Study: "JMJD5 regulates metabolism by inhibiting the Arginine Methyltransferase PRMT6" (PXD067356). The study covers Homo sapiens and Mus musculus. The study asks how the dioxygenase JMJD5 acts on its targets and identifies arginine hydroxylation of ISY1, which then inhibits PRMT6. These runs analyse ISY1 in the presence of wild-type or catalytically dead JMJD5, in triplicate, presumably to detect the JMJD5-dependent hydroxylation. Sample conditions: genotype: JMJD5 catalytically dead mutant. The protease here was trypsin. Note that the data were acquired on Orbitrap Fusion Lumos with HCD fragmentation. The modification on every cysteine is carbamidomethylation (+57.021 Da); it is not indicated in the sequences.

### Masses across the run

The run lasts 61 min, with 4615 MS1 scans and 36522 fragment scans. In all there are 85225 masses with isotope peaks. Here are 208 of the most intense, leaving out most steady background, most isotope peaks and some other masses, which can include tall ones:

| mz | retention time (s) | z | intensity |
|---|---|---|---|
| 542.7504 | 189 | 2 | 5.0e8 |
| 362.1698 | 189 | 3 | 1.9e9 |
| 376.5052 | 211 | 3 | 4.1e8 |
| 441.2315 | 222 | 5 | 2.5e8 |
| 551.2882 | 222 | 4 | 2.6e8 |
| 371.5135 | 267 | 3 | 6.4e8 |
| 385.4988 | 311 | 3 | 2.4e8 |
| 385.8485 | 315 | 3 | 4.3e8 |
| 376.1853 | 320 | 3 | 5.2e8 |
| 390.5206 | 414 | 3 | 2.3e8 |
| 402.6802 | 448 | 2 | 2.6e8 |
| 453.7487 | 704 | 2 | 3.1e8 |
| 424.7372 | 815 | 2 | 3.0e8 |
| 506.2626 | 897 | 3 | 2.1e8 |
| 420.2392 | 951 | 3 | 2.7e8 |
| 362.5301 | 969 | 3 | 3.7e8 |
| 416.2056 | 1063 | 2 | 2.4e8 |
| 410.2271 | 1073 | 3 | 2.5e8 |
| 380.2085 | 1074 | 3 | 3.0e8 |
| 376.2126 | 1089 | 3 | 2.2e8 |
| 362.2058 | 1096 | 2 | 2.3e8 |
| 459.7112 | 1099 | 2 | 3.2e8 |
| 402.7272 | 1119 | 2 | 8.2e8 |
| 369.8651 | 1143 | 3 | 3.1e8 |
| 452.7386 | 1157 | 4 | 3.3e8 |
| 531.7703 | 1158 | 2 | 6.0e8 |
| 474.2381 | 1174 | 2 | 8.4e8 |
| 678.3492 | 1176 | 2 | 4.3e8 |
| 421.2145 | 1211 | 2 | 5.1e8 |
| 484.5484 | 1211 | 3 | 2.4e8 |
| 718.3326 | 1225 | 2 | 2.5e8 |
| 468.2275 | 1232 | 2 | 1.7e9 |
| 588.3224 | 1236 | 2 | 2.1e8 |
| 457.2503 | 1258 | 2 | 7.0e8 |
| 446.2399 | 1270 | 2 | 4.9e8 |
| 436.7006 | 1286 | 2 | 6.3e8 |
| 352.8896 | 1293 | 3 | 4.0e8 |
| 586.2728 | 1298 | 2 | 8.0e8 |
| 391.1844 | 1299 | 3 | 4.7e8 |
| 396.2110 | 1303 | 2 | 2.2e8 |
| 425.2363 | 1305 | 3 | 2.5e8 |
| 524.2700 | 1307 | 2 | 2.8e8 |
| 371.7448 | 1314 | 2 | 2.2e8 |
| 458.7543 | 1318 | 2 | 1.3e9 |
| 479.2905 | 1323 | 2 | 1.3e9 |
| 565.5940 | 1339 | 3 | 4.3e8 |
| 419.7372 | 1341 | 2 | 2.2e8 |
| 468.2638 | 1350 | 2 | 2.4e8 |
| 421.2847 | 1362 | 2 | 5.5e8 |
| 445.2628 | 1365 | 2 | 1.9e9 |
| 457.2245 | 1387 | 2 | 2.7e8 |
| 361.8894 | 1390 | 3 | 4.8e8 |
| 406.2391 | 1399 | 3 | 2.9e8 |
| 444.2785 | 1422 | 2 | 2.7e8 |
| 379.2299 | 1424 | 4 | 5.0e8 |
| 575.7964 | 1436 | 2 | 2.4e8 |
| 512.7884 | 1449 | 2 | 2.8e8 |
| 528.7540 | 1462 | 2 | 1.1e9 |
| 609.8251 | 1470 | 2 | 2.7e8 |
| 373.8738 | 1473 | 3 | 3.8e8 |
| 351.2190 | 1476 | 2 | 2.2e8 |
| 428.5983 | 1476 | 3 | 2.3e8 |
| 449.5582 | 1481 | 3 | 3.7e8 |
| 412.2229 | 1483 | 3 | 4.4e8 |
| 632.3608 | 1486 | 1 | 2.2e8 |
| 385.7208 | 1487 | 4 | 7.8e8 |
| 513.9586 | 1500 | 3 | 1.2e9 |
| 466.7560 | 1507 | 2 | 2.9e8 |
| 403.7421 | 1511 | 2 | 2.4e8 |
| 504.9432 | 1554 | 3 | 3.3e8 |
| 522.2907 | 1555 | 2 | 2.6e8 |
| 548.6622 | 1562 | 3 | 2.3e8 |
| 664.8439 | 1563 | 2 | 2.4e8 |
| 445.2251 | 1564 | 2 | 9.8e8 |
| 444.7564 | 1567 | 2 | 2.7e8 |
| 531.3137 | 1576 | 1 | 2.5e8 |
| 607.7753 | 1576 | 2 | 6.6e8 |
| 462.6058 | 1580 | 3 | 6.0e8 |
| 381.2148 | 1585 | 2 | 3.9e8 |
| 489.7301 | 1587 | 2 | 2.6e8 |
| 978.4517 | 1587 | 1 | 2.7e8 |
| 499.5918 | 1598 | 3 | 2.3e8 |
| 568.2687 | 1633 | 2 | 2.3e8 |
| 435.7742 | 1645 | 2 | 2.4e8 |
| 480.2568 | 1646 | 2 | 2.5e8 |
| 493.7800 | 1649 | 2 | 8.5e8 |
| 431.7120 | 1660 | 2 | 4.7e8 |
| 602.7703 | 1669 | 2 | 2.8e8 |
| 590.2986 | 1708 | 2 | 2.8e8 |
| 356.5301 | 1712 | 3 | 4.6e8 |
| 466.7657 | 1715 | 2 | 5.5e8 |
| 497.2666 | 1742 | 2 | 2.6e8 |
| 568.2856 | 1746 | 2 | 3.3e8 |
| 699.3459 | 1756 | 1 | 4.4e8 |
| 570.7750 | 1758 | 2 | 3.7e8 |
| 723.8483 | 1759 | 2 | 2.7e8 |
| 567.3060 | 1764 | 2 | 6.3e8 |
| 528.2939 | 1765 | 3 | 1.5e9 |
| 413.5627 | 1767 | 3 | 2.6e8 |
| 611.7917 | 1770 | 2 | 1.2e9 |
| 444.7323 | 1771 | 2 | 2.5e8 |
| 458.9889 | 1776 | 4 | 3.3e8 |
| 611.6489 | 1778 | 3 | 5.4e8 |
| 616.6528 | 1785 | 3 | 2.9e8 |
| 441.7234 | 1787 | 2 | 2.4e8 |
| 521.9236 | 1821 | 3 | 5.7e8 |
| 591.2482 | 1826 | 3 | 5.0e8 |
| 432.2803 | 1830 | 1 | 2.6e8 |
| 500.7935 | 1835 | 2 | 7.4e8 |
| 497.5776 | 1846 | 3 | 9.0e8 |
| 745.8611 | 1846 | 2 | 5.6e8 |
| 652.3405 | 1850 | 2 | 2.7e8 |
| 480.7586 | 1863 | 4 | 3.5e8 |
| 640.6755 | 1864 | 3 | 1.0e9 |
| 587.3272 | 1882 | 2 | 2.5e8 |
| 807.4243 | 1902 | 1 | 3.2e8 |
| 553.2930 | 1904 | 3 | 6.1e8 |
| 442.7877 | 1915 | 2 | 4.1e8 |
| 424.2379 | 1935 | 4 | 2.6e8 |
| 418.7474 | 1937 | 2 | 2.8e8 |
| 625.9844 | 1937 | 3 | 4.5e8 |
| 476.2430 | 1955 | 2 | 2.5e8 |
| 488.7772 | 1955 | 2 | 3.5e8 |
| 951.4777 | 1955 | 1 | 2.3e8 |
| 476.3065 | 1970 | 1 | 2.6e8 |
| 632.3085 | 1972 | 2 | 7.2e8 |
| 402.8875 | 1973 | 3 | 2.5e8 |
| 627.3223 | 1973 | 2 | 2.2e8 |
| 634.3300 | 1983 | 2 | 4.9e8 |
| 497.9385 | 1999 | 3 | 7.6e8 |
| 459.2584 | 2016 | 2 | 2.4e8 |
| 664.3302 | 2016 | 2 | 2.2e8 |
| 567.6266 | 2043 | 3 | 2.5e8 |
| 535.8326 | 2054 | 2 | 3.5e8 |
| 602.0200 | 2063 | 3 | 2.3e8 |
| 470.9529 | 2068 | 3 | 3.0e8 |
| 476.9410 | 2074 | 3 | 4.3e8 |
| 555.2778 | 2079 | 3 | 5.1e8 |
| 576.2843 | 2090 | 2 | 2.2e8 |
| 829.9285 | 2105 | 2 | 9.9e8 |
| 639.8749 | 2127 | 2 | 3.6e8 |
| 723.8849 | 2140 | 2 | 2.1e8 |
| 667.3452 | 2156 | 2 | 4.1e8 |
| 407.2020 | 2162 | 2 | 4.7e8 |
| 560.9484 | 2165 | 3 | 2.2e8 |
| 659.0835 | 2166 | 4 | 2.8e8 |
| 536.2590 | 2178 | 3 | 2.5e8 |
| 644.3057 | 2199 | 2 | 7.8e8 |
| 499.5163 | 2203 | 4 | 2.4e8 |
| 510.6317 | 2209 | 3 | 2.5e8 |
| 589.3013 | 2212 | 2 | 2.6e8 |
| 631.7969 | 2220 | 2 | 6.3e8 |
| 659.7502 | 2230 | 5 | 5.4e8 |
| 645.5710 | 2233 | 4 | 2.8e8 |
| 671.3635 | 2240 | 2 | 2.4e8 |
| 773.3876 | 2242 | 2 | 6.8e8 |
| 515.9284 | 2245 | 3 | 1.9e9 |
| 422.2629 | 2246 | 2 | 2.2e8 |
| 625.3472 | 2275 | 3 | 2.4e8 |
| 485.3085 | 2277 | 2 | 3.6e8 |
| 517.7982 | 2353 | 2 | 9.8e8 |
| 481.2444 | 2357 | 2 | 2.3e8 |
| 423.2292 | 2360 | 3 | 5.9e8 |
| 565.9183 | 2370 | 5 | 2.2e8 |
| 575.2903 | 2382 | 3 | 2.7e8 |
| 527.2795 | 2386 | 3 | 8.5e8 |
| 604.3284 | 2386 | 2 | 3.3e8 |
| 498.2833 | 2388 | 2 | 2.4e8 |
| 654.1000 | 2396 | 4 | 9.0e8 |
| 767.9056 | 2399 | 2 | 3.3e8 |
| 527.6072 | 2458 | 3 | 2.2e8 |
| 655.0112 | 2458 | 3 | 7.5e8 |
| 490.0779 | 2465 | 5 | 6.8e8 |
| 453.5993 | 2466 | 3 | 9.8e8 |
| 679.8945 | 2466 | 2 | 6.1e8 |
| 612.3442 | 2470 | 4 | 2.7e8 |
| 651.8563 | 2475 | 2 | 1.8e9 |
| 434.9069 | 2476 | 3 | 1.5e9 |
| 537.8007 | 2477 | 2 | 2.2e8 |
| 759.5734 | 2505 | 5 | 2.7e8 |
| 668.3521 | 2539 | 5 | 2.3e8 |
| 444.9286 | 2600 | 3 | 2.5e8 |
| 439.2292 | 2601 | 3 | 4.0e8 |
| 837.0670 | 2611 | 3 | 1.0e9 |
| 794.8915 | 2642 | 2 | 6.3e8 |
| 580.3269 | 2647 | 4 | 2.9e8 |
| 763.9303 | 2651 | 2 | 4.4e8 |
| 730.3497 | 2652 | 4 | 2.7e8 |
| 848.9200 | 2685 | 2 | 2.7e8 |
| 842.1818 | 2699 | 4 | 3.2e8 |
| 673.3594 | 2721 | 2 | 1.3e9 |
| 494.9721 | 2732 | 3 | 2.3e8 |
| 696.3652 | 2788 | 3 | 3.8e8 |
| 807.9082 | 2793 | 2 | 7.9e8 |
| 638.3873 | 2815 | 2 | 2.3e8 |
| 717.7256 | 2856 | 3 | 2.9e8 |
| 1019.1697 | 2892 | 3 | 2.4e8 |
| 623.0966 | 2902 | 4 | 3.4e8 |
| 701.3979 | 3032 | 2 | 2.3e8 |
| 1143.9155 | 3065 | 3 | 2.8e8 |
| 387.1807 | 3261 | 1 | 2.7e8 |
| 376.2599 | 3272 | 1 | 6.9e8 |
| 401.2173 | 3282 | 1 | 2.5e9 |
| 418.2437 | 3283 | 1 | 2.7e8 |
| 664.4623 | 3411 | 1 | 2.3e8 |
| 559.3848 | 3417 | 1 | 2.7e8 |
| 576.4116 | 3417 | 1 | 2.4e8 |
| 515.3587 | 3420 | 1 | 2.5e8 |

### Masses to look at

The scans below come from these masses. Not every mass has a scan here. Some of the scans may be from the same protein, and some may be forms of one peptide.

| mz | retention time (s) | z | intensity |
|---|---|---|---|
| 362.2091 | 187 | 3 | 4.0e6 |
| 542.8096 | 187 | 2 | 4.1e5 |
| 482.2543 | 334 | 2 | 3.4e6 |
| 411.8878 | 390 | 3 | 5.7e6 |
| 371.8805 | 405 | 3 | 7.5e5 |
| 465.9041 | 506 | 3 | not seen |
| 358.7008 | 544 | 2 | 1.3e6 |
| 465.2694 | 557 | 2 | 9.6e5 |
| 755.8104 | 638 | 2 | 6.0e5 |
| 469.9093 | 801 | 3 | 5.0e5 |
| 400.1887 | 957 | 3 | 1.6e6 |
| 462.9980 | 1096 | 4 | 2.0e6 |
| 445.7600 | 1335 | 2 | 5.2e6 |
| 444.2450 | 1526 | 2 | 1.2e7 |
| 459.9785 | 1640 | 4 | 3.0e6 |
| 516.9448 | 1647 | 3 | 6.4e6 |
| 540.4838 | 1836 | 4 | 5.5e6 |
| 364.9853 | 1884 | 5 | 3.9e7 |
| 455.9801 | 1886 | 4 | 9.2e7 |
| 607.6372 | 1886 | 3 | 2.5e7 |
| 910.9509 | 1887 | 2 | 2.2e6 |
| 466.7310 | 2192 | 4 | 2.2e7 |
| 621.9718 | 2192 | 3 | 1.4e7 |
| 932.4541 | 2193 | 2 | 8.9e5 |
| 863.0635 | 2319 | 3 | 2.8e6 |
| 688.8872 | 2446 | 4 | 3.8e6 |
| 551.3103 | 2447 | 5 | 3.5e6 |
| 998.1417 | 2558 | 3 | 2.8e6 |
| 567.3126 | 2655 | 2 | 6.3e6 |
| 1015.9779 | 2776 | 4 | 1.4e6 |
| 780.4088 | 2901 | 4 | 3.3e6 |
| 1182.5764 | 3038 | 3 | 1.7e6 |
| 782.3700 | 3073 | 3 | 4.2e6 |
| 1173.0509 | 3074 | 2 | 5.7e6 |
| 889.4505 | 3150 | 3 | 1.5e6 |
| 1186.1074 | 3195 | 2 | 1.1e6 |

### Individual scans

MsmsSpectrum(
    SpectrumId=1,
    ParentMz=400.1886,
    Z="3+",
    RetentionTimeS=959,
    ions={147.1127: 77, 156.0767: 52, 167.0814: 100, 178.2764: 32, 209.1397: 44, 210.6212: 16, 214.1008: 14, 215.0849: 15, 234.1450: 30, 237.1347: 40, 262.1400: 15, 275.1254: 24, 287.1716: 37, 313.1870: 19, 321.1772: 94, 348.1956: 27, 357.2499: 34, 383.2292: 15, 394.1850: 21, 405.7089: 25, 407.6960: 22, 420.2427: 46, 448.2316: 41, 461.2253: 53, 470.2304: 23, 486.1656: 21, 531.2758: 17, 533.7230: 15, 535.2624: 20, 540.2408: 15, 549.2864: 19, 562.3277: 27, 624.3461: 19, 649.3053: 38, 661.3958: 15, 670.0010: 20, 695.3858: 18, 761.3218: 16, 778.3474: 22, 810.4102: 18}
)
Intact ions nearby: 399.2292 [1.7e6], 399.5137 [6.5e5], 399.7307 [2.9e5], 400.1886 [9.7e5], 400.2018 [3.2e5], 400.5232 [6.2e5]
Best match: QMEDAYRGTK (prob. 99%)
Ions assigned: 147.11 y1; 624.35 y5; 695.39 y6; 348.20 y6^2; 810.41 y7; 405.71 y7^2; 470.23 y8^2; 287.17 y3-18; 461.23 y8-18^2; 486.17 b4-18; 394.19 parent-18^3
Probable second peptide in the scan: SRGFSNEVSSK (3+, m/z 399.87): 234.15 y2; 321.18 y3; 420.24 y4; 448.23 b4; 535.26 b5; 549.29 y5; 649.31 b6; 778.35 b7

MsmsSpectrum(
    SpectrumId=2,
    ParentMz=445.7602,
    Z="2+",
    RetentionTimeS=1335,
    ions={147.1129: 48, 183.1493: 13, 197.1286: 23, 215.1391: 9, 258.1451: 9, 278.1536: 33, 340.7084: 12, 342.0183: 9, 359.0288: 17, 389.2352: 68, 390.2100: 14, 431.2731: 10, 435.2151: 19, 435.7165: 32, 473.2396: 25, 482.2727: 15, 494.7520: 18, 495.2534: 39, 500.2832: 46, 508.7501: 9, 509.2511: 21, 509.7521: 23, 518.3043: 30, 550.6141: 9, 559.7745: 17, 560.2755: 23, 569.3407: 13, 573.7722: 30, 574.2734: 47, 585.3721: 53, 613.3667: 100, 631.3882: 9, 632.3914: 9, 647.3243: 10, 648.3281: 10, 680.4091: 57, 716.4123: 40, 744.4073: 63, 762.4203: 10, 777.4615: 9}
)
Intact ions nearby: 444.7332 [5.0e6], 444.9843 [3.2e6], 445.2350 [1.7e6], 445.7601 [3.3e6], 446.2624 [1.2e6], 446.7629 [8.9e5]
Best match: REITIMK (prob. 80%); another sequence or form (prob. 20%)
Ions assigned: 147.11 y1; 278.15 y2; 500.28 b4; 613.37 b5; 744.41 b6; 482.27 b4-18; 585.37 a5; 716.41 a6

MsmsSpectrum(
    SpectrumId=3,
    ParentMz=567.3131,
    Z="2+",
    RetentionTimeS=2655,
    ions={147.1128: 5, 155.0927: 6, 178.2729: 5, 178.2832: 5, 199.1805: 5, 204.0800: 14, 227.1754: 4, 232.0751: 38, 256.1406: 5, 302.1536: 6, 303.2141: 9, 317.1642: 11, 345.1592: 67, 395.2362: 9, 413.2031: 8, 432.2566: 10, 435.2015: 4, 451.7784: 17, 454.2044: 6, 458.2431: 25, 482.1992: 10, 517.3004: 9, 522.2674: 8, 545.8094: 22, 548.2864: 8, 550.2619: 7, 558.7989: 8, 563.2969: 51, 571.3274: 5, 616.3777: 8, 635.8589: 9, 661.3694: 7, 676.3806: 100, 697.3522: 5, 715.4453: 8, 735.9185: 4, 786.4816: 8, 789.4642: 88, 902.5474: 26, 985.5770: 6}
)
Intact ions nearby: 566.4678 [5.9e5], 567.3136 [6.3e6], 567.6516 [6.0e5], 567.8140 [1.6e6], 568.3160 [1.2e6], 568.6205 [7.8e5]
Best match: (carb)-GMLLLMERK (prob. 90%)
Ions assigned: 147.11 y1; 303.21 y2; 432.26 y3; 563.30 y4; 676.38 y5; 789.46 y6; 395.24 y6^2; 902.55 y7; 451.78 y7^2; 517.30 y8^2; 232.08 b2; 345.16 b3; 458.24 b4; 571.33 b5; 204.08 a2; 317.16 a3; 558.80 parent-17^2; 199.18 int. LL-28; 227.18 int. LL

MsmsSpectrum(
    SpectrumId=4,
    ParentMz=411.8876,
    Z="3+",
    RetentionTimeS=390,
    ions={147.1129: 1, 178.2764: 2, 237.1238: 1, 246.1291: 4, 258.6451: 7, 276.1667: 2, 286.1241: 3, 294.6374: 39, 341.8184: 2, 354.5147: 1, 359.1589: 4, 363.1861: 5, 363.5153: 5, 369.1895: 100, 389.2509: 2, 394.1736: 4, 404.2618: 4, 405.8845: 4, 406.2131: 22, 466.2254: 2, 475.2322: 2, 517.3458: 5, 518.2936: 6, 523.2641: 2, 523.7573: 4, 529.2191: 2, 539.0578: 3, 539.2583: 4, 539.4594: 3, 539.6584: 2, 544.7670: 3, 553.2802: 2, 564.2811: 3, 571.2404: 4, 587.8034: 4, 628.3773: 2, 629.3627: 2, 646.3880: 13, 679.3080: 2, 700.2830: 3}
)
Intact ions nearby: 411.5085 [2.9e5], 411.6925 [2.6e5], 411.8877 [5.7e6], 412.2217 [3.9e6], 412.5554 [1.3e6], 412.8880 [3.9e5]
Best match: not identified

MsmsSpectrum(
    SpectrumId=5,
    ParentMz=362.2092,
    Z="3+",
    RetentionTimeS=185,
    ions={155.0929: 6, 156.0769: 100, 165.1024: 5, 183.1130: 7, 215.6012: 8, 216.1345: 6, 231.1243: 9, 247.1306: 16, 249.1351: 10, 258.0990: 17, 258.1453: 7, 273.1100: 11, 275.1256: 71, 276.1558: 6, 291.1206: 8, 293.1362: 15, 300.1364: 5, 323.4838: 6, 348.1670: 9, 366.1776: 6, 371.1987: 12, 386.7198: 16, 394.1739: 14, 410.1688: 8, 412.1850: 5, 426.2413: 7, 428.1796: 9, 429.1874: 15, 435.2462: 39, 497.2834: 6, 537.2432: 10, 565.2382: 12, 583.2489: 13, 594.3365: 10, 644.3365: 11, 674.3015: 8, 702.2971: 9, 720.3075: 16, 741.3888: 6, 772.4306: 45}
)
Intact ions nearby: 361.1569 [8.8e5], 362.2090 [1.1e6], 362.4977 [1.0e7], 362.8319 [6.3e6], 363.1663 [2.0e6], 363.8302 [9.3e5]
Best match: SKPPKRDEK (prob. 90%)
Ions assigned: 276.16 y2; 772.43 y6; 386.72 y6^2; 435.25 y7^2; 216.13 b2; 258.15 y2-18; 426.24 y7-18^2; 497.28 int. PKRD; 594.34 int. PPKRD

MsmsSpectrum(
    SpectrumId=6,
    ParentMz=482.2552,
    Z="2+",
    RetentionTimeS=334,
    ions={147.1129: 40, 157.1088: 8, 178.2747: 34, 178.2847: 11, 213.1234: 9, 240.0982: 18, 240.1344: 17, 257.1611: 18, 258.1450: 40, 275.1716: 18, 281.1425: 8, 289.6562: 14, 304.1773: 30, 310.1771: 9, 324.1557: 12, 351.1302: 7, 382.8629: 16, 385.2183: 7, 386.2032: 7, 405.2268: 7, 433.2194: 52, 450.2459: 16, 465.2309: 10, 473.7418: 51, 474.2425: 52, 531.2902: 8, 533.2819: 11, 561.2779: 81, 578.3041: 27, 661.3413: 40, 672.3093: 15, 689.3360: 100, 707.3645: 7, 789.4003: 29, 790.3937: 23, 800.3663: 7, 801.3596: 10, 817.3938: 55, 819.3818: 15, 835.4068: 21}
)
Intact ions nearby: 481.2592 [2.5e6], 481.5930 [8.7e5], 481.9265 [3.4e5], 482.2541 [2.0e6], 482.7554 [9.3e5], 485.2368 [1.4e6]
Best match: RFEQQQK (prob. 99%)
Ions assigned: 147.11 y1; 275.17 y2; 531.29 y4; 304.18 b2; 433.22 b3; 561.28 b4; 281.14 b4^2; 689.34 b5; 817.39 b6; 257.16 y2-18; 258.15 y2-17; 385.22 y3-18; 386.20 y3-17; 672.31 b5-17; 800.37 b6-17; 405.23 a3; 533.28 a4; 661.34 a5; 789.40 a6; 473.74 parent-17^2; 474.24 parent-17^2 M+1

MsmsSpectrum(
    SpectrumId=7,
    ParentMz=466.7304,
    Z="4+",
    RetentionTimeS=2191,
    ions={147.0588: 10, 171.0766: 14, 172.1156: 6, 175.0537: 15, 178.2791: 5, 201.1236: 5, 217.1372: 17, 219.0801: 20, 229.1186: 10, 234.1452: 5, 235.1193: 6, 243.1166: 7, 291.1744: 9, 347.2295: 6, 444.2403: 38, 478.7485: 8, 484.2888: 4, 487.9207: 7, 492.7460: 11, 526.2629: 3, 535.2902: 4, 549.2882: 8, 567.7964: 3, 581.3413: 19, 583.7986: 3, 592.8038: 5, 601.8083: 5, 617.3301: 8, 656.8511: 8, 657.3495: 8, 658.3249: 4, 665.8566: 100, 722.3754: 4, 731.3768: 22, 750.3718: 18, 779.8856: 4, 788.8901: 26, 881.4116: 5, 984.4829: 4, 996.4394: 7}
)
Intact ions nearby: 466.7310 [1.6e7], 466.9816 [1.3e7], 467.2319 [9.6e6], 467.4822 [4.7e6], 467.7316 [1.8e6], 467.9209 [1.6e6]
Best match: (carb)-MIDMPVERMHPHLSK (prob. 85%); another sequence or form (prob. 15%)
Ions assigned: 234.15 y2; 347.23 y3; 484.29 y4; 581.34 y5; 291.17 y5^2; 567.80 y9^2; 617.33 y10^2; 665.86 y11^2; 444.24 y11^3; 731.38 y12^2; 487.92 y12^3; 788.89 y13^2; 526.26 y13^3; 175.05 b1; 656.85 y11-18^2; 657.35 y11-17^2; 722.38 y12-18^2; 779.89 y13-18^2; 147.06 a1; 201.12 int. LS; 229.12 int. ID; 235.12 int. HP; 750.37 int. PVERMH

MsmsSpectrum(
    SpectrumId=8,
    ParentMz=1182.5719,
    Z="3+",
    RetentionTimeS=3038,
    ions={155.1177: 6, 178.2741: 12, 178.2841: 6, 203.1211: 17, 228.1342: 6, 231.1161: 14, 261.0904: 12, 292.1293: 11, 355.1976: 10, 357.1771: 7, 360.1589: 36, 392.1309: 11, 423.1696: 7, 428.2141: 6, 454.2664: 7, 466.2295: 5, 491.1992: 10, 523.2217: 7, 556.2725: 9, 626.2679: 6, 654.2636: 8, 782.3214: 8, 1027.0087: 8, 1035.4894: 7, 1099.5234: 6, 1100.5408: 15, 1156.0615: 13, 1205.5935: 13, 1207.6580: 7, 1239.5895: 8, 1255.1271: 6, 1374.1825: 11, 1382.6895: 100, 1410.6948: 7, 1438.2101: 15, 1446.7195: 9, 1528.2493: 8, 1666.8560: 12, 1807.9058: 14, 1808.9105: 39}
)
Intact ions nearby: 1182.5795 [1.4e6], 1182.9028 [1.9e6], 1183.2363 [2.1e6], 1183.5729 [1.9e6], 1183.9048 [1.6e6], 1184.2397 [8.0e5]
Best match: VMEMYQPSAVVLQCGADSLSGDRLGCFNLTVK (prob. 90%)
Ions assigned: 1207.66 y10; 1666.86 y15; 1035.49 y19^2; 1099.52 y20^2; 1156.06 y21^2; 1205.59 y22^2; 1255.13 y23^2; 1382.69 y26^2; 1446.72 y27^2; 1528.25 y28^2; 231.12 b2; 360.16 b3; 491.20 b4; 654.26 b5; 782.32 b6; 1374.18 y26-17^2; 1438.21 y27-17^2; 203.12 a2; 626.27 a5; 228.13 int. NL; 261.09 int. ME; 292.13 int. YQ; 355.20 int. PSAV; 392.13 int. MEM; 423.17 int. MYQ; 454.27 int. PSAVV

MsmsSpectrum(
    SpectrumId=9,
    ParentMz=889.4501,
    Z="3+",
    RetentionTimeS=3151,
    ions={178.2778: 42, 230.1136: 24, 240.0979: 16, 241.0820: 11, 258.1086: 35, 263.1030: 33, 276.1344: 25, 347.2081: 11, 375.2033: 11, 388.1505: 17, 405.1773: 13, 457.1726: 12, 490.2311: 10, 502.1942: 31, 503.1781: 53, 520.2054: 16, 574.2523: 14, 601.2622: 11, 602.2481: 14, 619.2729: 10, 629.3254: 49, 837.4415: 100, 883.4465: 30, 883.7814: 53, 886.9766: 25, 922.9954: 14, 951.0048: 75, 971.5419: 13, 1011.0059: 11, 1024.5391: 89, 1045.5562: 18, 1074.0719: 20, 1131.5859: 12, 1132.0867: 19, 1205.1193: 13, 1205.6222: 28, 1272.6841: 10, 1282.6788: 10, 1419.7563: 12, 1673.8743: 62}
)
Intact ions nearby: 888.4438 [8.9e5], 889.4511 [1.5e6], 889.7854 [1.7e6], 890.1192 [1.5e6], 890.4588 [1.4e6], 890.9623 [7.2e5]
Best match: QEFDVFGAVPFFAVRAQQPQQEK (prob. 90%)
Ions assigned: 629.33 y5; 1282.68 y11; 1673.87 y14; 837.44 y14^2; 886.98 y15^2; 951.00 y17^2; 1024.54 y18^2; 1074.07 y19^2; 1131.59 y20^2; 1205.12 y21^2; 258.11 b2; 405.18 b3; 520.21 b4; 619.27 b5; 240.10 b2-18; 241.08 b2-17; 388.15 b3-17; 502.19 b4-18; 503.18 b4-17; 601.26 b5-18; 602.25 b5-17; 1011.01 b18-17^2; 230.11 a2; 883.45 parent-18^3; 883.78 parent-17^3; 263.10 int. FD; 276.13 int. FGA; 375.20 int. VFGA; 1132.09 y20^2 M+1; 1205.62 y21^2 M+1

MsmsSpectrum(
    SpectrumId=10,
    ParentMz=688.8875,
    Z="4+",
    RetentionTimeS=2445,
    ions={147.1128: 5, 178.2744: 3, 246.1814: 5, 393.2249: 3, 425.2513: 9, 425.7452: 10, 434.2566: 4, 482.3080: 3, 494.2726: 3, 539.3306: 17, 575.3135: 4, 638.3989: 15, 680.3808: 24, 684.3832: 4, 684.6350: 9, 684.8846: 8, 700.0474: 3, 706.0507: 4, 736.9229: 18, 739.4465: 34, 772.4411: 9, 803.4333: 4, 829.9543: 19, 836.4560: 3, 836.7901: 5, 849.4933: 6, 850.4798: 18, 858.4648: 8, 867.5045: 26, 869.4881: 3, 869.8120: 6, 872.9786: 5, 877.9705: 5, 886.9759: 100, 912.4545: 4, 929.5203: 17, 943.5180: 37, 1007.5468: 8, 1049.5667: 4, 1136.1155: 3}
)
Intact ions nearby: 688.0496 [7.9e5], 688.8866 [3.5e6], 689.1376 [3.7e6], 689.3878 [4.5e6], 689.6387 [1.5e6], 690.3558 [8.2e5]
Best match: VAEYARRFGVPIIADGGIQTVGHVVK (prob. 99%)
Ions assigned: 147.11 y1; 246.18 y2; 482.31 y4; 539.33 y5; 638.40 y6; 739.45 y7; 867.50 y8; 434.26 y8^2; 575.31 b10^2; 680.38 b12^2; 736.92 b13^2; 772.44 b14^2; 829.95 b15^2; 858.46 b16^2; 886.98 b17^2; 943.52 b18^2; 1007.55 b19^2; 1136.12 b22^2; 803.43 b23^3; 836.46 b24^3; 849.49 y8-18; 850.48 y8-17; 425.25 y8-18^2; 425.75 y8-17^2; 877.97 b17-18^2; 1049.57 b20-17^2; 684.38 parent-18^4; 684.64 parent-17^4; 393.22 int. VGHV; 684.88 parent-17^4 M+1; 836.79 b24^3 M+1

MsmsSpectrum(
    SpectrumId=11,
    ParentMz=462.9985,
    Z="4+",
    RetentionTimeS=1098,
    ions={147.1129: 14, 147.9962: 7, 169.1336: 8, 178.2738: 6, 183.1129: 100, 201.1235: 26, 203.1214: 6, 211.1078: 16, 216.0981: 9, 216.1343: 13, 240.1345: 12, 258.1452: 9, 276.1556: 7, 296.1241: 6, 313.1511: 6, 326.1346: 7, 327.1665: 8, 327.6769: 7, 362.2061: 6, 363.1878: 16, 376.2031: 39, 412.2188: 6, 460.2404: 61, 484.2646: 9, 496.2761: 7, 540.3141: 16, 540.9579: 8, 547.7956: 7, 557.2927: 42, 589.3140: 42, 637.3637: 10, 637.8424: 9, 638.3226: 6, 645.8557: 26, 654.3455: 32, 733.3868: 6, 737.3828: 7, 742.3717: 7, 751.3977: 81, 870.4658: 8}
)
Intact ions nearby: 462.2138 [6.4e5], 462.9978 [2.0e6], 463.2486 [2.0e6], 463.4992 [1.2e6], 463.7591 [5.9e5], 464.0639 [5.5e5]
Best match: EVDSKPVSQKPPPPSEK (prob. 99%)
Ions assigned: 147.11 y1; 276.16 y2; 363.19 y3; 460.24 y4; 557.29 y5; 654.35 y6; 327.68 y6^2; 751.40 y7; 376.20 y7^2; 547.80 y10^2; 645.86 y12^2; 540.96 y15^3; 258.15 y2-18; 733.39 y7-18; 211.11 b2-18; 326.13 b3-18; 737.38 b7-18; 589.31 b11-18^2; 637.84 b12-18^2; 201.12 a2; 216.10 int. SQ; 216.13 int. SK; 412.22 int. PVSQ; 540.31 int. PVSQK; 637.36 int. PVSQKP

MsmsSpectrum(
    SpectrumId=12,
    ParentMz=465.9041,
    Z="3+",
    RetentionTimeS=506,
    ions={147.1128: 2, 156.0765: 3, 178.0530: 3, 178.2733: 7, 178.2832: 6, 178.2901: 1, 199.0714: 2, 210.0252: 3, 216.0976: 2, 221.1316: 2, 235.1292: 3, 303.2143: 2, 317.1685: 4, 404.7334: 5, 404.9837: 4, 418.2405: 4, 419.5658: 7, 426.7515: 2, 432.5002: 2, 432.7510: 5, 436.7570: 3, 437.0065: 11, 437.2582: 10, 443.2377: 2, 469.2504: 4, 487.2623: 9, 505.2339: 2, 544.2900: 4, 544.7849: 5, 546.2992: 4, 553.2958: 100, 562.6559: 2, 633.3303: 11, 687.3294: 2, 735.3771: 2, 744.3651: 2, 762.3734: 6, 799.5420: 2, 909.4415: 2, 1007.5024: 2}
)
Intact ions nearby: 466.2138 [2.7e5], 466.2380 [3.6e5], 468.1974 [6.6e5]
Best match: RQTTFESQDRK (prob. 99%)
Ions assigned: 147.11 y1; 303.21 y2; 418.24 y3; 546.30 y4; 633.33 y5; 317.17 y5^2; 762.37 y6; 909.44 y7; 487.26 b4; 744.37 y6-18; 469.25 b4-18; 235.13 b4-18^2

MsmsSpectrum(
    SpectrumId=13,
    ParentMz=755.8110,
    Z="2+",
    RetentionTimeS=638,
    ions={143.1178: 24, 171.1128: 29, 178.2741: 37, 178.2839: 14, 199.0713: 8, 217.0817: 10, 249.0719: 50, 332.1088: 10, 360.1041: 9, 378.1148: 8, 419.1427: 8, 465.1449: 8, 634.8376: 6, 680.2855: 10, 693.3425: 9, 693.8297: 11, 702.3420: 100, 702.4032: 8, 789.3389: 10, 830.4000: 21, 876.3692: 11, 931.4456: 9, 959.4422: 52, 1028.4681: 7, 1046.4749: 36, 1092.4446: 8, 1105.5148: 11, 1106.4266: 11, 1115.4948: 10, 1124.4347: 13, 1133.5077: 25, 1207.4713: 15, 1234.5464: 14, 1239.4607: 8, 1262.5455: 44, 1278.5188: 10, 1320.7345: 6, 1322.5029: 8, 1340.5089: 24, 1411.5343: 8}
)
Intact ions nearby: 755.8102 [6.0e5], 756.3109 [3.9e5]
Best match: VATDERSAESSEDD (prob. 99%)
Ions assigned: 249.07 y2; 378.11 y3; 465.14 y4; 1124.43 y10; 1239.46 y11; 1340.51 y12; 1411.53 y13; 171.11 b2; 830.40 b8; 959.44 b9; 1046.47 b10; 1133.51 b11; 1262.55 b12; 360.10 y3-18; 1106.43 y10-18; 1322.50 y12-18; 1028.47 b10-18; 1115.49 b11-18; 680.29 b13-18^2; 143.12 a2; 931.45 a9; 1105.51 a11; 1234.55 a12; 199.07 int. TD-18; 217.08 int. TD; 332.11 int. SED; 419.14 int. SSED

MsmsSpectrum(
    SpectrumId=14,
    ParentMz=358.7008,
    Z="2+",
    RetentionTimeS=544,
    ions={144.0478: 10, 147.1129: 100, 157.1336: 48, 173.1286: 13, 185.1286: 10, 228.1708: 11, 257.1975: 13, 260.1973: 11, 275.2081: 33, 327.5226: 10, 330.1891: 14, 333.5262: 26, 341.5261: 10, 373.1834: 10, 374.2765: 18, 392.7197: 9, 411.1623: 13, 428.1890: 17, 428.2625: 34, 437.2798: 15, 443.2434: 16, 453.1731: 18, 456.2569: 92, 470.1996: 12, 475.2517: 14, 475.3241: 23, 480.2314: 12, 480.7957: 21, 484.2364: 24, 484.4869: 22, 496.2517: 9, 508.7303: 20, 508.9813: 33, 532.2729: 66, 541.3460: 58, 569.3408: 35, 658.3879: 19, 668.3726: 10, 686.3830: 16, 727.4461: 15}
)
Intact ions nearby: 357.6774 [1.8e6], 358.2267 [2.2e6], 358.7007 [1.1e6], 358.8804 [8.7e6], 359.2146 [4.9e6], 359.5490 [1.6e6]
Best match: ALGPGSSK (prob. 90%)
Ions assigned: 147.11 y1; 475.25 y5; 532.27 y6; 185.13 b2; 157.13 a2

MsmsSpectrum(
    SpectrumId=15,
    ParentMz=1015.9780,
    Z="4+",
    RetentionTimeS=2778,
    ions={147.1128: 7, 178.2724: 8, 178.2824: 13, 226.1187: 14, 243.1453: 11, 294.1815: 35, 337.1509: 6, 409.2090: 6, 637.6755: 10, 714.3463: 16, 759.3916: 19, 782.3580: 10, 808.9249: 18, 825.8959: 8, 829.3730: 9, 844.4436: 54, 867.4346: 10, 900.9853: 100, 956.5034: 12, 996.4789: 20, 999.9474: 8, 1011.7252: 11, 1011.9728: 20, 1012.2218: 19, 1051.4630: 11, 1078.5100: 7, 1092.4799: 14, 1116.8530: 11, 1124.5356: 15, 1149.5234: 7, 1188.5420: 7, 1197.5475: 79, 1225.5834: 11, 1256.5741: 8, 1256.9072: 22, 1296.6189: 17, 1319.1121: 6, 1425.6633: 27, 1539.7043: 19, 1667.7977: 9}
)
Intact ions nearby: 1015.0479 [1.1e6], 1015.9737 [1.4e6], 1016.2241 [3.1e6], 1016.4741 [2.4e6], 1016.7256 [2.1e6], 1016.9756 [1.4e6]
Best match: YSAFRELEQTAENKPLGESFAEFRSAGTDDGFTDFK (prob. 90%)
Ions assigned: 147.11 y1; 294.18 y2; 409.21 y3; 714.35 y6; 829.37 y7; 782.36 y14^2; 1092.48 y20^2; 1197.55 y22^2; 867.43 b7; 996.48 b8; 1124.54 b9; 1225.58 b10; 1296.62 b11; 1425.66 b12; 1539.70 b13; 1667.80 b14; 1256.57 b34^3; 1188.54 y22-18^2; 825.90 b14-17^2; 1011.73 parent-17^4; 243.15 int. NK; 1011.97 parent-17^4 M+1; 1012.22 parent-17^4 M+2; 1256.91 b34^3 M+1

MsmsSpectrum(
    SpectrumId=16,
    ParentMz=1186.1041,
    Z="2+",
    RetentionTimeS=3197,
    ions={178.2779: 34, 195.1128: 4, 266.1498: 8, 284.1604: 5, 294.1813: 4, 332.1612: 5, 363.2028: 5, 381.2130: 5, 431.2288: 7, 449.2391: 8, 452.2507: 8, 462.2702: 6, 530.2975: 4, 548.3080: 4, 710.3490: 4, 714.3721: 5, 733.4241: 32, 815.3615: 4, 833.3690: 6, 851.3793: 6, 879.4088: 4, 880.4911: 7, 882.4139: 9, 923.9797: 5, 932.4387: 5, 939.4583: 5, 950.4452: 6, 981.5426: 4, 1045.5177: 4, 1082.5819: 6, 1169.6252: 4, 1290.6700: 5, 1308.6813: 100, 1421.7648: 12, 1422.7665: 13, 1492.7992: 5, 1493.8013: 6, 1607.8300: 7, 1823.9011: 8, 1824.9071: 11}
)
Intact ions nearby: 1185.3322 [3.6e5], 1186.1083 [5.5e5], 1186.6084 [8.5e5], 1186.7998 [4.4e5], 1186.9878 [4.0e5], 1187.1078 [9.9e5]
Best match: VTTFVSEDALPETTFPALASFK (prob. 99%)
Ions assigned: 294.18 y2; 381.21 y3; 452.25 y4; 733.42 y7; 880.49 y8; 981.54 y9; 1082.58 y10; 1308.68 y12; 1421.76 y13; 1492.80 y14; 1607.83 y15; 1823.90 y17; 449.24 b4; 548.31 b5; 879.41 b8; 950.45 b9; 363.20 y3-18; 1290.67 y12-18; 284.16 b3-18; 431.23 b4-18; 530.30 b5-18; 932.44 b9-18; 1045.52 b10-18; 1422.77 y13 M+1; 1493.80 y14 M+1; 1824.91 y17 M+1

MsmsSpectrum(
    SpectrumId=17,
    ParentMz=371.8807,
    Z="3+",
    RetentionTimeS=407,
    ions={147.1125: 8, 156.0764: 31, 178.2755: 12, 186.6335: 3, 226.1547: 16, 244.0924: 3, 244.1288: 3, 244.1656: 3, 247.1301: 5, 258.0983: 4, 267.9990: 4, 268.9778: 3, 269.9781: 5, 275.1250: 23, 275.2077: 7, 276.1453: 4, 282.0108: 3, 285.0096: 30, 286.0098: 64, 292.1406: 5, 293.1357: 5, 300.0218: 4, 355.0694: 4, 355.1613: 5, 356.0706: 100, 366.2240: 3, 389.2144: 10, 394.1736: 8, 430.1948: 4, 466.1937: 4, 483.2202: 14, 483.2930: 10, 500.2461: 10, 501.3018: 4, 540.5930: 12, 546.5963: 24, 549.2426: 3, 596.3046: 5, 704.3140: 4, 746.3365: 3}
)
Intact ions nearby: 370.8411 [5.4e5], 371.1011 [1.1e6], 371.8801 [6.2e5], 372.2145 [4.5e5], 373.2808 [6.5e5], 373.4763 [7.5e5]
Best match: KDQQLEPKK (prob. 90%)
Ions assigned: 147.11 y1; 275.21 y2; 186.63 y3^2; 501.30 y4; 244.13 b2; 500.25 b4; 483.29 y4-18; 355.16 b3-17; 483.22 b4-17; 596.30 b5-17

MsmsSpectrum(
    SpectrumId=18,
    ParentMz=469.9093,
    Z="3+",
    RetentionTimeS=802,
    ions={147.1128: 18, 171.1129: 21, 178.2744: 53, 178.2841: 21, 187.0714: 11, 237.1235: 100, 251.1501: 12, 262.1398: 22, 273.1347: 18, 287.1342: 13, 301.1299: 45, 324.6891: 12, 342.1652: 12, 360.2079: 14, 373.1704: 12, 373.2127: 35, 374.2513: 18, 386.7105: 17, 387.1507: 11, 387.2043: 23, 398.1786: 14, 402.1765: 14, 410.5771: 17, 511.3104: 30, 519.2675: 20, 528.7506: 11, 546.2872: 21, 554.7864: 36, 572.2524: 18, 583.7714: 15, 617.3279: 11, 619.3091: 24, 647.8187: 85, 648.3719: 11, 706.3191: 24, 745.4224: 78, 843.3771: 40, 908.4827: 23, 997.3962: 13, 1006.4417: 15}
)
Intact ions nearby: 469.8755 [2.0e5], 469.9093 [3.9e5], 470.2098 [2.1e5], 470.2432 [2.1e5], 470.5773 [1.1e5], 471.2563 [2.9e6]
Best match: LGEAEYPHHRAK (prob. 99%)
Ions assigned: 147.11 y1; 374.25 y3; 511.31 y4; 648.37 y5; 324.69 y5^2; 745.42 y6; 373.21 y6^2; 908.48 y7; 519.27 y8^2; 554.79 y9^2; 619.31 y10^2; 647.82 y11^2; 171.11 b2; 187.07 int. GE; 387.15 int. GEAE

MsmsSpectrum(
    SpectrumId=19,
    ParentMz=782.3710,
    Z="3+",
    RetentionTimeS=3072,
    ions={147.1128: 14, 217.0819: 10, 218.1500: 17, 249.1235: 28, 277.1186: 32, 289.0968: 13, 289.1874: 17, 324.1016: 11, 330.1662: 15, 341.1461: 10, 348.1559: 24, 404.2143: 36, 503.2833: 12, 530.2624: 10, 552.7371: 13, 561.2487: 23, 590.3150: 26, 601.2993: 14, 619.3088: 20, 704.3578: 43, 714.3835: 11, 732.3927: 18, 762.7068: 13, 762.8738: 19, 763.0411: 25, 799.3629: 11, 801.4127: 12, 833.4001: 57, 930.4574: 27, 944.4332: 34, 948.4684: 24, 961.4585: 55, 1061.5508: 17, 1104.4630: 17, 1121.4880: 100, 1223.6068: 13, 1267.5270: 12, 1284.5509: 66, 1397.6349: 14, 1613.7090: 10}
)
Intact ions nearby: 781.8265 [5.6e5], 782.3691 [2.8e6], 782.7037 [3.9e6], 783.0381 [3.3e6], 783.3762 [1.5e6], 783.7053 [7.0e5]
Best match: FEAASLLSELYCQENSVDAAK (prob. 99%)
Ions assigned: 147.11 y1; 218.15 y2; 289.19 y3; 404.21 y4; 503.28 y5; 590.32 y6; 704.36 y7; 833.40 y8; 961.46 y9; 1121.49 y10; 561.25 y10^2; 1284.55 y11; 1397.63 y12; 1613.71 y14; 277.12 b2; 348.16 b3; 619.31 b6; 732.39 b7; 948.47 b9; 1061.55 b10; 944.43 y9-17; 1104.46 y10-17; 552.74 y10-17^2; 1267.53 y11-17; 601.30 b6-18; 714.38 b7-18; 801.41 b8-18; 930.46 b9-18; 249.12 a2; 217.08 int. SE; 289.10 int. CQ; 324.10 int. YC; 330.17 int. LSE

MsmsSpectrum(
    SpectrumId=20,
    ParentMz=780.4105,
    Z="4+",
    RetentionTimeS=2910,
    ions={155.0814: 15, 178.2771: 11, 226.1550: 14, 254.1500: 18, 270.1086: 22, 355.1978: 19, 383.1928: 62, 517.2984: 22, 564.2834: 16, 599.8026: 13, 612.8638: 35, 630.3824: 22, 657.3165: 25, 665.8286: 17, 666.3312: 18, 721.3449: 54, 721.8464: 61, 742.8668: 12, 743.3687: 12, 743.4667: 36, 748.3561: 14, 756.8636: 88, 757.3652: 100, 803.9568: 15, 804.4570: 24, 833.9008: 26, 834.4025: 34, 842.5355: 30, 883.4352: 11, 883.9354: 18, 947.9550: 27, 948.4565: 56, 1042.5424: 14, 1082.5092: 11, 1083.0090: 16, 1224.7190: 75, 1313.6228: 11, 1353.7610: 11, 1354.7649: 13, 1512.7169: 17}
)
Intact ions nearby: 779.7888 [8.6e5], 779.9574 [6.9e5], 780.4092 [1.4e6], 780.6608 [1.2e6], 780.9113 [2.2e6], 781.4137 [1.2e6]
Best match: HGQRITFTGEADQAPGVEPGDIVLLLQEK (prob. 90%)
Ions assigned: 517.30 y4; 630.38 y5; 743.47 y6; 842.54 y7; 1224.72 y11; 612.86 y11^2; 1353.76 y12; 803.96 y15^2; 564.28 b10^2; 599.80 b11^2; 1313.62 b12; 657.32 b12^2; 721.34 b13^2; 1512.72 b14; 756.86 b14^2; 833.90 b16^2; 883.44 b17^2; 947.96 b18^2; 1082.51 b21^2; 748.36 b14-17^2; 155.08 int. PG; 254.15 int. PGV; 270.11 int. PGD; 383.19 int. PGVE; 721.85 b13^2 M+1; 757.37 b14^2 M+1; 804.46 y15^2 M+1; 834.40 b16^2 M+1; 883.94 b17^2 M+1; 948.46 b18^2 M+1; 1083.01 b21^2 M+1; 1354.76 y12 M+1

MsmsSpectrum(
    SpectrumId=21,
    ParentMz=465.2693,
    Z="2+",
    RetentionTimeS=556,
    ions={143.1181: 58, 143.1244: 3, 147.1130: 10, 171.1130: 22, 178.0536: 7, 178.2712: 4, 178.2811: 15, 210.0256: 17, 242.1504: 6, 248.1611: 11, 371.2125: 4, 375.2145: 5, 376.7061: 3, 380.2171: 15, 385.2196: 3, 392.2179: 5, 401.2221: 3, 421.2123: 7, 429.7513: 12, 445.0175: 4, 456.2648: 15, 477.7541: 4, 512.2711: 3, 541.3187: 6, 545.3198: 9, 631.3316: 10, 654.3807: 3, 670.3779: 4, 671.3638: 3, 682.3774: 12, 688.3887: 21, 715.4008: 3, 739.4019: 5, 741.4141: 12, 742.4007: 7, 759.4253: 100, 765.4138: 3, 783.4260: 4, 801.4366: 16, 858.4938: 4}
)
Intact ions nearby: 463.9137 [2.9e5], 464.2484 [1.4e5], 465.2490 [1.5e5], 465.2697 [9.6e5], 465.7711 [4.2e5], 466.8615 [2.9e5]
Best match: AVAFRHTK (prob. 99%)
Ions assigned: 147.11 y1; 248.16 y2; 385.22 y3; 541.32 y4; 688.39 y5; 759.43 y6; 380.22 y6^2; 858.49 y7; 429.75 y7^2; 171.11 b2; 242.15 b3; 545.32 b5; 682.38 b6; 783.43 b7; 392.22 b7^2; 670.38 y5-18; 671.36 y5-17; 741.41 y6-18; 742.40 y6-17; 765.41 b7-18; 143.12 a2; 654.38 a6; 456.26 parent-18^2; 375.21 int. AFR; 512.27 int. AFRH

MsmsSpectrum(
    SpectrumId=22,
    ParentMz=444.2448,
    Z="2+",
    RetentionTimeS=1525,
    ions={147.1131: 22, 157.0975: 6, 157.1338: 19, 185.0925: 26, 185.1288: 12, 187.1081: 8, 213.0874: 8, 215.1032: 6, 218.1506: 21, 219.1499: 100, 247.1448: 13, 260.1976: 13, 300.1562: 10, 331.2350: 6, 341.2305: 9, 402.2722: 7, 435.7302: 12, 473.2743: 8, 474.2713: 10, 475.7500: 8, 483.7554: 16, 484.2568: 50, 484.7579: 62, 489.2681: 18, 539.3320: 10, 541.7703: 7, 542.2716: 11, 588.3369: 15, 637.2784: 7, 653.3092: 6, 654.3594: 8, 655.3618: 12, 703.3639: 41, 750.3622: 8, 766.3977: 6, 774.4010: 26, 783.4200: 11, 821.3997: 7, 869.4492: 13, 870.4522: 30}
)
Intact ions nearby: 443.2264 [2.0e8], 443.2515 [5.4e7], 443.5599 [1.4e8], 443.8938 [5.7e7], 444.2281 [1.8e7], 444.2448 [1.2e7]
Best match: LADVGGDLK (prob. 99%)
Ions assigned: 147.11 y1; 260.20 y2; 489.27 y5; 588.34 y6; 703.36 y7; 774.40 y8; 185.13 b2; 300.16 b3; 157.13 a2; 435.73 parent-17^2
Probable second peptide in the scan: FVDPSQDHALAK (3+, m/z 443.23): 218.15 y2; 247.14 b2; 331.24 y3; 402.27 y4; 539.33 y5; 654.36 y6; 869.45 y8

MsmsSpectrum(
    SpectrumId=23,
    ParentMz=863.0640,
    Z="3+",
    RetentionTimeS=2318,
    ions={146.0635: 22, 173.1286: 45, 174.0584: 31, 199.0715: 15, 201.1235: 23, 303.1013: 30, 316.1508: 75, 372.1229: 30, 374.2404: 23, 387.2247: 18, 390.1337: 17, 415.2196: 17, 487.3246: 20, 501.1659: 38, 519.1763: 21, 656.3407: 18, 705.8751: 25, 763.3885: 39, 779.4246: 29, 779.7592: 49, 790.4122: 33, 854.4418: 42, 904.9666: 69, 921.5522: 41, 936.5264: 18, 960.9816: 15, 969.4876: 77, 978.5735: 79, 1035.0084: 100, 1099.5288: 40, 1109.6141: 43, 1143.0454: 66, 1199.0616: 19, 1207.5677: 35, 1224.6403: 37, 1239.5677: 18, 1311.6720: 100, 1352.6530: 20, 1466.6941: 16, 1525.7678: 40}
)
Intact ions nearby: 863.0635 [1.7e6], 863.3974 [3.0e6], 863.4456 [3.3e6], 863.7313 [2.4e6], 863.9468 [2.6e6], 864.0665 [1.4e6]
Best match: (ac)-MESEMETQSARAEEGFTQVTRK (prob. 90%)
Ions assigned: 936.53 y8; 790.41 y14^2; 854.44 y15^2; 904.97 y16^2; 969.49 y17^2; 1035.01 y18^2; 1099.53 y19^2; 1143.05 y20^2; 1207.57 y21^2; 174.06 b1; 303.10 b2; 390.13 b3; 519.18 b4; 960.98 y17-17^2; 1199.06 y21-17^2; 372.12 b3-18; 501.17 b4-18; 146.06 a1; 173.13 int. VT-28; 201.12 int. VT

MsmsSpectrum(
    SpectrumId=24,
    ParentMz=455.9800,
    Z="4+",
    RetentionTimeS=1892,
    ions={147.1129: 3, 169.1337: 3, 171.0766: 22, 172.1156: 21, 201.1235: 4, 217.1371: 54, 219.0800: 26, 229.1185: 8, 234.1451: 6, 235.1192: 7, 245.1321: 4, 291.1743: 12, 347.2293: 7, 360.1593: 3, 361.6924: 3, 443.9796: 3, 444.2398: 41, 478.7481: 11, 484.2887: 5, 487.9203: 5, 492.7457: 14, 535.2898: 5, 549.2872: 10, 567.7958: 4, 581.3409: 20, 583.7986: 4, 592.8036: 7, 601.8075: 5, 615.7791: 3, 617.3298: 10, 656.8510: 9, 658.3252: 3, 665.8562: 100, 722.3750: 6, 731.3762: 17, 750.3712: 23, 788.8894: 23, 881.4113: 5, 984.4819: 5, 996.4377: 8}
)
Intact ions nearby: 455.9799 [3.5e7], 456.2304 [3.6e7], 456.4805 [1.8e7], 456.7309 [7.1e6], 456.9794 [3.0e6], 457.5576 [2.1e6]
Relative to scan 7, the neutral mass is about 43.00 Da lighter. The peaks in common include scan 7's y5^2, y9^2, y10^2, y11^2, y11^3, y12^2, y12^3 and y13^2.
Best match: MIDMPVERMHPHLSK (prob. 99%)
Ions assigned: 147.11 y1; 234.15 y2; 347.23 y3; 484.29 y4; 581.34 y5; 291.17 y5^2; 567.80 y9^2; 617.33 y10^2; 665.86 y11^2; 444.24 y11^3; 731.38 y12^2; 487.92 y12^3; 788.89 y13^2; 245.13 b2; 360.16 b3; 656.85 y11-18^2; 722.38 y12-18^2; 217.14 a2; 201.12 int. LS; 229.12 int. ID; 235.12 int. HP; 750.37 int. PVERMH

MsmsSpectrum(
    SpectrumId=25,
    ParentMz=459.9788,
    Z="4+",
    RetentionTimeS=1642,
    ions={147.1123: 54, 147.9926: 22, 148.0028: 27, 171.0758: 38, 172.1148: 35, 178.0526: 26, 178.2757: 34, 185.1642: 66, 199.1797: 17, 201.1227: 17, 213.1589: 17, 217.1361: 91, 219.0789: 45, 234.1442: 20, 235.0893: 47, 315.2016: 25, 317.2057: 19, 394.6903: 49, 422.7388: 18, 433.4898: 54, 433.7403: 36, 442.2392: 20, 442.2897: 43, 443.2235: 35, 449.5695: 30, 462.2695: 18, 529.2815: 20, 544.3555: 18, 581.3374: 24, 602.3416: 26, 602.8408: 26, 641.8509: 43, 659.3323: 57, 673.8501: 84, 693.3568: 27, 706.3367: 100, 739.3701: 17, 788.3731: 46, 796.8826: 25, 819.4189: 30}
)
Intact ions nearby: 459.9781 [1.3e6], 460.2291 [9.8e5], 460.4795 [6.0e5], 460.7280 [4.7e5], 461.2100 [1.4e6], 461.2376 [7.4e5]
Relative to scan 24, this peptide measures about 16.00 Da heavier. Recurring here: scan 24's y1, y2 and y5. Shifted by that mass, divided by the ion's charge: scan 24's y11^2 to 673.85, y11^3 to 449.57, y12^2 to 739.37, y13^2 to 796.88.
Best match: MIDMPVERM(ox)HPHLSK (prob. 85%); another sequence or form (prob. 15%)
Ions assigned: 147.11 y1; 234.14 y2; 581.34 y5; 673.85 y11^2; 449.57 y11^3; 739.37 y12^2; 796.88 y13^2; 641.85 y11-64^2; 788.37 y13-17^2; 217.14 a2

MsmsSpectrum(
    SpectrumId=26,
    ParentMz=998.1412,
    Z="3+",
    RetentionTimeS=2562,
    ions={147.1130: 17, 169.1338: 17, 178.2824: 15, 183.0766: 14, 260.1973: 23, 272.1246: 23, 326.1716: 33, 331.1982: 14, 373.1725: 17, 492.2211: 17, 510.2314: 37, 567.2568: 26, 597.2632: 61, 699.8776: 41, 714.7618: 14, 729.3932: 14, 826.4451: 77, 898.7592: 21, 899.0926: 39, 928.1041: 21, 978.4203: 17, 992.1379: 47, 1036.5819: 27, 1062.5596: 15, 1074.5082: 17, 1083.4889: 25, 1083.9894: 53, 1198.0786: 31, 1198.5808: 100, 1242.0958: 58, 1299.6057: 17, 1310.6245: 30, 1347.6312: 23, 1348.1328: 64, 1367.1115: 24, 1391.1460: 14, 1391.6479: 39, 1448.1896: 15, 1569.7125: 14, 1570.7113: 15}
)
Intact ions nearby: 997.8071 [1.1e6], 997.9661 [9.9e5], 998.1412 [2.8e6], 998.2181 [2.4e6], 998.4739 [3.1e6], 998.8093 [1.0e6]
Best match: unknown

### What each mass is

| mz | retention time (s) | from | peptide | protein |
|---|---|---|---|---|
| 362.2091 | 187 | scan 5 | SKPPKRDEK | RNPS1 |
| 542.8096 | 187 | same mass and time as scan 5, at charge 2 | SKPPKRDEK | RNPS1 |
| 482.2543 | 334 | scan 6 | RFEQQQK | SYNRG |
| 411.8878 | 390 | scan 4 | unknown | - |
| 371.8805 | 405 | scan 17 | KDQQLEPKK | SMAP1 |
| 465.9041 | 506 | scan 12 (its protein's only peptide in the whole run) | RQTTFESQDRK | NOL8 (rests on one peptide) |
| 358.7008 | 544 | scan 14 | ALGPGSSK | SYNRG |
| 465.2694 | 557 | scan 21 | AVAFRHTK | SYNRG |
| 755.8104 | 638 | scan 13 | VATDERSAESSEDD | NKAPD1 |
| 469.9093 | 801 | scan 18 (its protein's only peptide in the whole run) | LGEAEYPHHRAK | JADE3 (rests on one peptide) |
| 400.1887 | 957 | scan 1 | QMEDAYRGTK | NKAPD1 |
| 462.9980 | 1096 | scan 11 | EVDSKPVSQKPPPPSEK | BAG3 |
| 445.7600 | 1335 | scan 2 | REITIMK (uncertain) | BMP2K, if the peptide is right |
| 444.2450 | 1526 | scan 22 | LADVGGDLK | SYNRG |
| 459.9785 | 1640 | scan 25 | MIDMPVERM(ox)HPHLSK | RNPS1 |
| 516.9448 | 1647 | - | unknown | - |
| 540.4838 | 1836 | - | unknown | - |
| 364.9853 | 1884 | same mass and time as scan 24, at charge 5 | MIDMPVERMHPHLSK | RNPS1 |
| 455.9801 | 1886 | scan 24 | MIDMPVERMHPHLSK | RNPS1 |
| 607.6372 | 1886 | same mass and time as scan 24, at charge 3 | MIDMPVERMHPHLSK | RNPS1 |
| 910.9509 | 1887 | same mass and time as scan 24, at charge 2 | MIDMPVERMHPHLSK | RNPS1 |
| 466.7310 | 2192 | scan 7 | (carb)-MIDMPVERMHPHLSK | RNPS1 |
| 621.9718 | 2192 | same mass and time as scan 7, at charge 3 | (carb)-MIDMPVERMHPHLSK | RNPS1 |
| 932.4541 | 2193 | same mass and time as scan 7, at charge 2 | (carb)-MIDMPVERMHPHLSK | RNPS1 |
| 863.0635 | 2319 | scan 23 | (ac)-MESEMETQSARAEEGFTQVTRK | PNO1 |
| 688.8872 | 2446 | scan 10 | VAEYARRFGVPIIADGGIQTVGHVVK | IMPDH1 |
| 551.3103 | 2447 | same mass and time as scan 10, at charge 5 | VAEYARRFGVPIIADGGIQTVGHVVK | IMPDH1 |
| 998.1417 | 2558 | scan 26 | unknown | - |
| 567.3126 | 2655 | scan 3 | (carb)-GMLLLMERK | MAU2 |
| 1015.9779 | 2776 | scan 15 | YSAFRELEQTAENKPLGESFAEFRSAGTDDGFTDFK | SYNRG |
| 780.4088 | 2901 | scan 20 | HGQRITFTGEADQAPGVEPGDIVLLLQEK | DNAJA2 |
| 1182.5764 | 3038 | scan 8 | VMEMYQPSAVVLQCGADSLSGDRLGCFNLTVK | HDAC2 |
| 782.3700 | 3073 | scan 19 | FEAASLLSELYCQENSVDAAK | MAU2 |
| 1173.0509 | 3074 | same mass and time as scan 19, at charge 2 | FEAASLLSELYCQENSVDAAK | MAU2 |
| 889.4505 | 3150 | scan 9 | QEFDVFGAVPFFAVRAQQPQQEK | BMP2K |
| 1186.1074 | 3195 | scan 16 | VTTFVSEDALPETTFPALASFK | SYNRG |

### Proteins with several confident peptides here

- Scans 1 and 13: 2 peptides of Uncharacterized protein NKAPD1 (NKAPD1, Q6ZUT1). These scans cover residues 39-48 and 279-292 of its 292 residues.
- Scans 3 and 19: 2 peptides of MAU2 chromatid cohesion factor homolog (MAU2, Q9Y6X3). These scans cover residues 107-127 and 192-200 of its 613 residues.
- Scans 5, 7, 24 and 25: 2 peptides of RNA-binding protein with serine-rich domain 1 (RNPS1, Q15287). These scans cover residues 141-149 and 189-203 of its 305 residues.
- Scans 6, 14, 15, 16, 21 and 22: 6 peptides of Synergin gamma (SYNRG, Q9UMZ2). These scans cover residues 126-132, 229-236, 539-574, 797-804, 840-848 and 947-968 of its 1314 residues.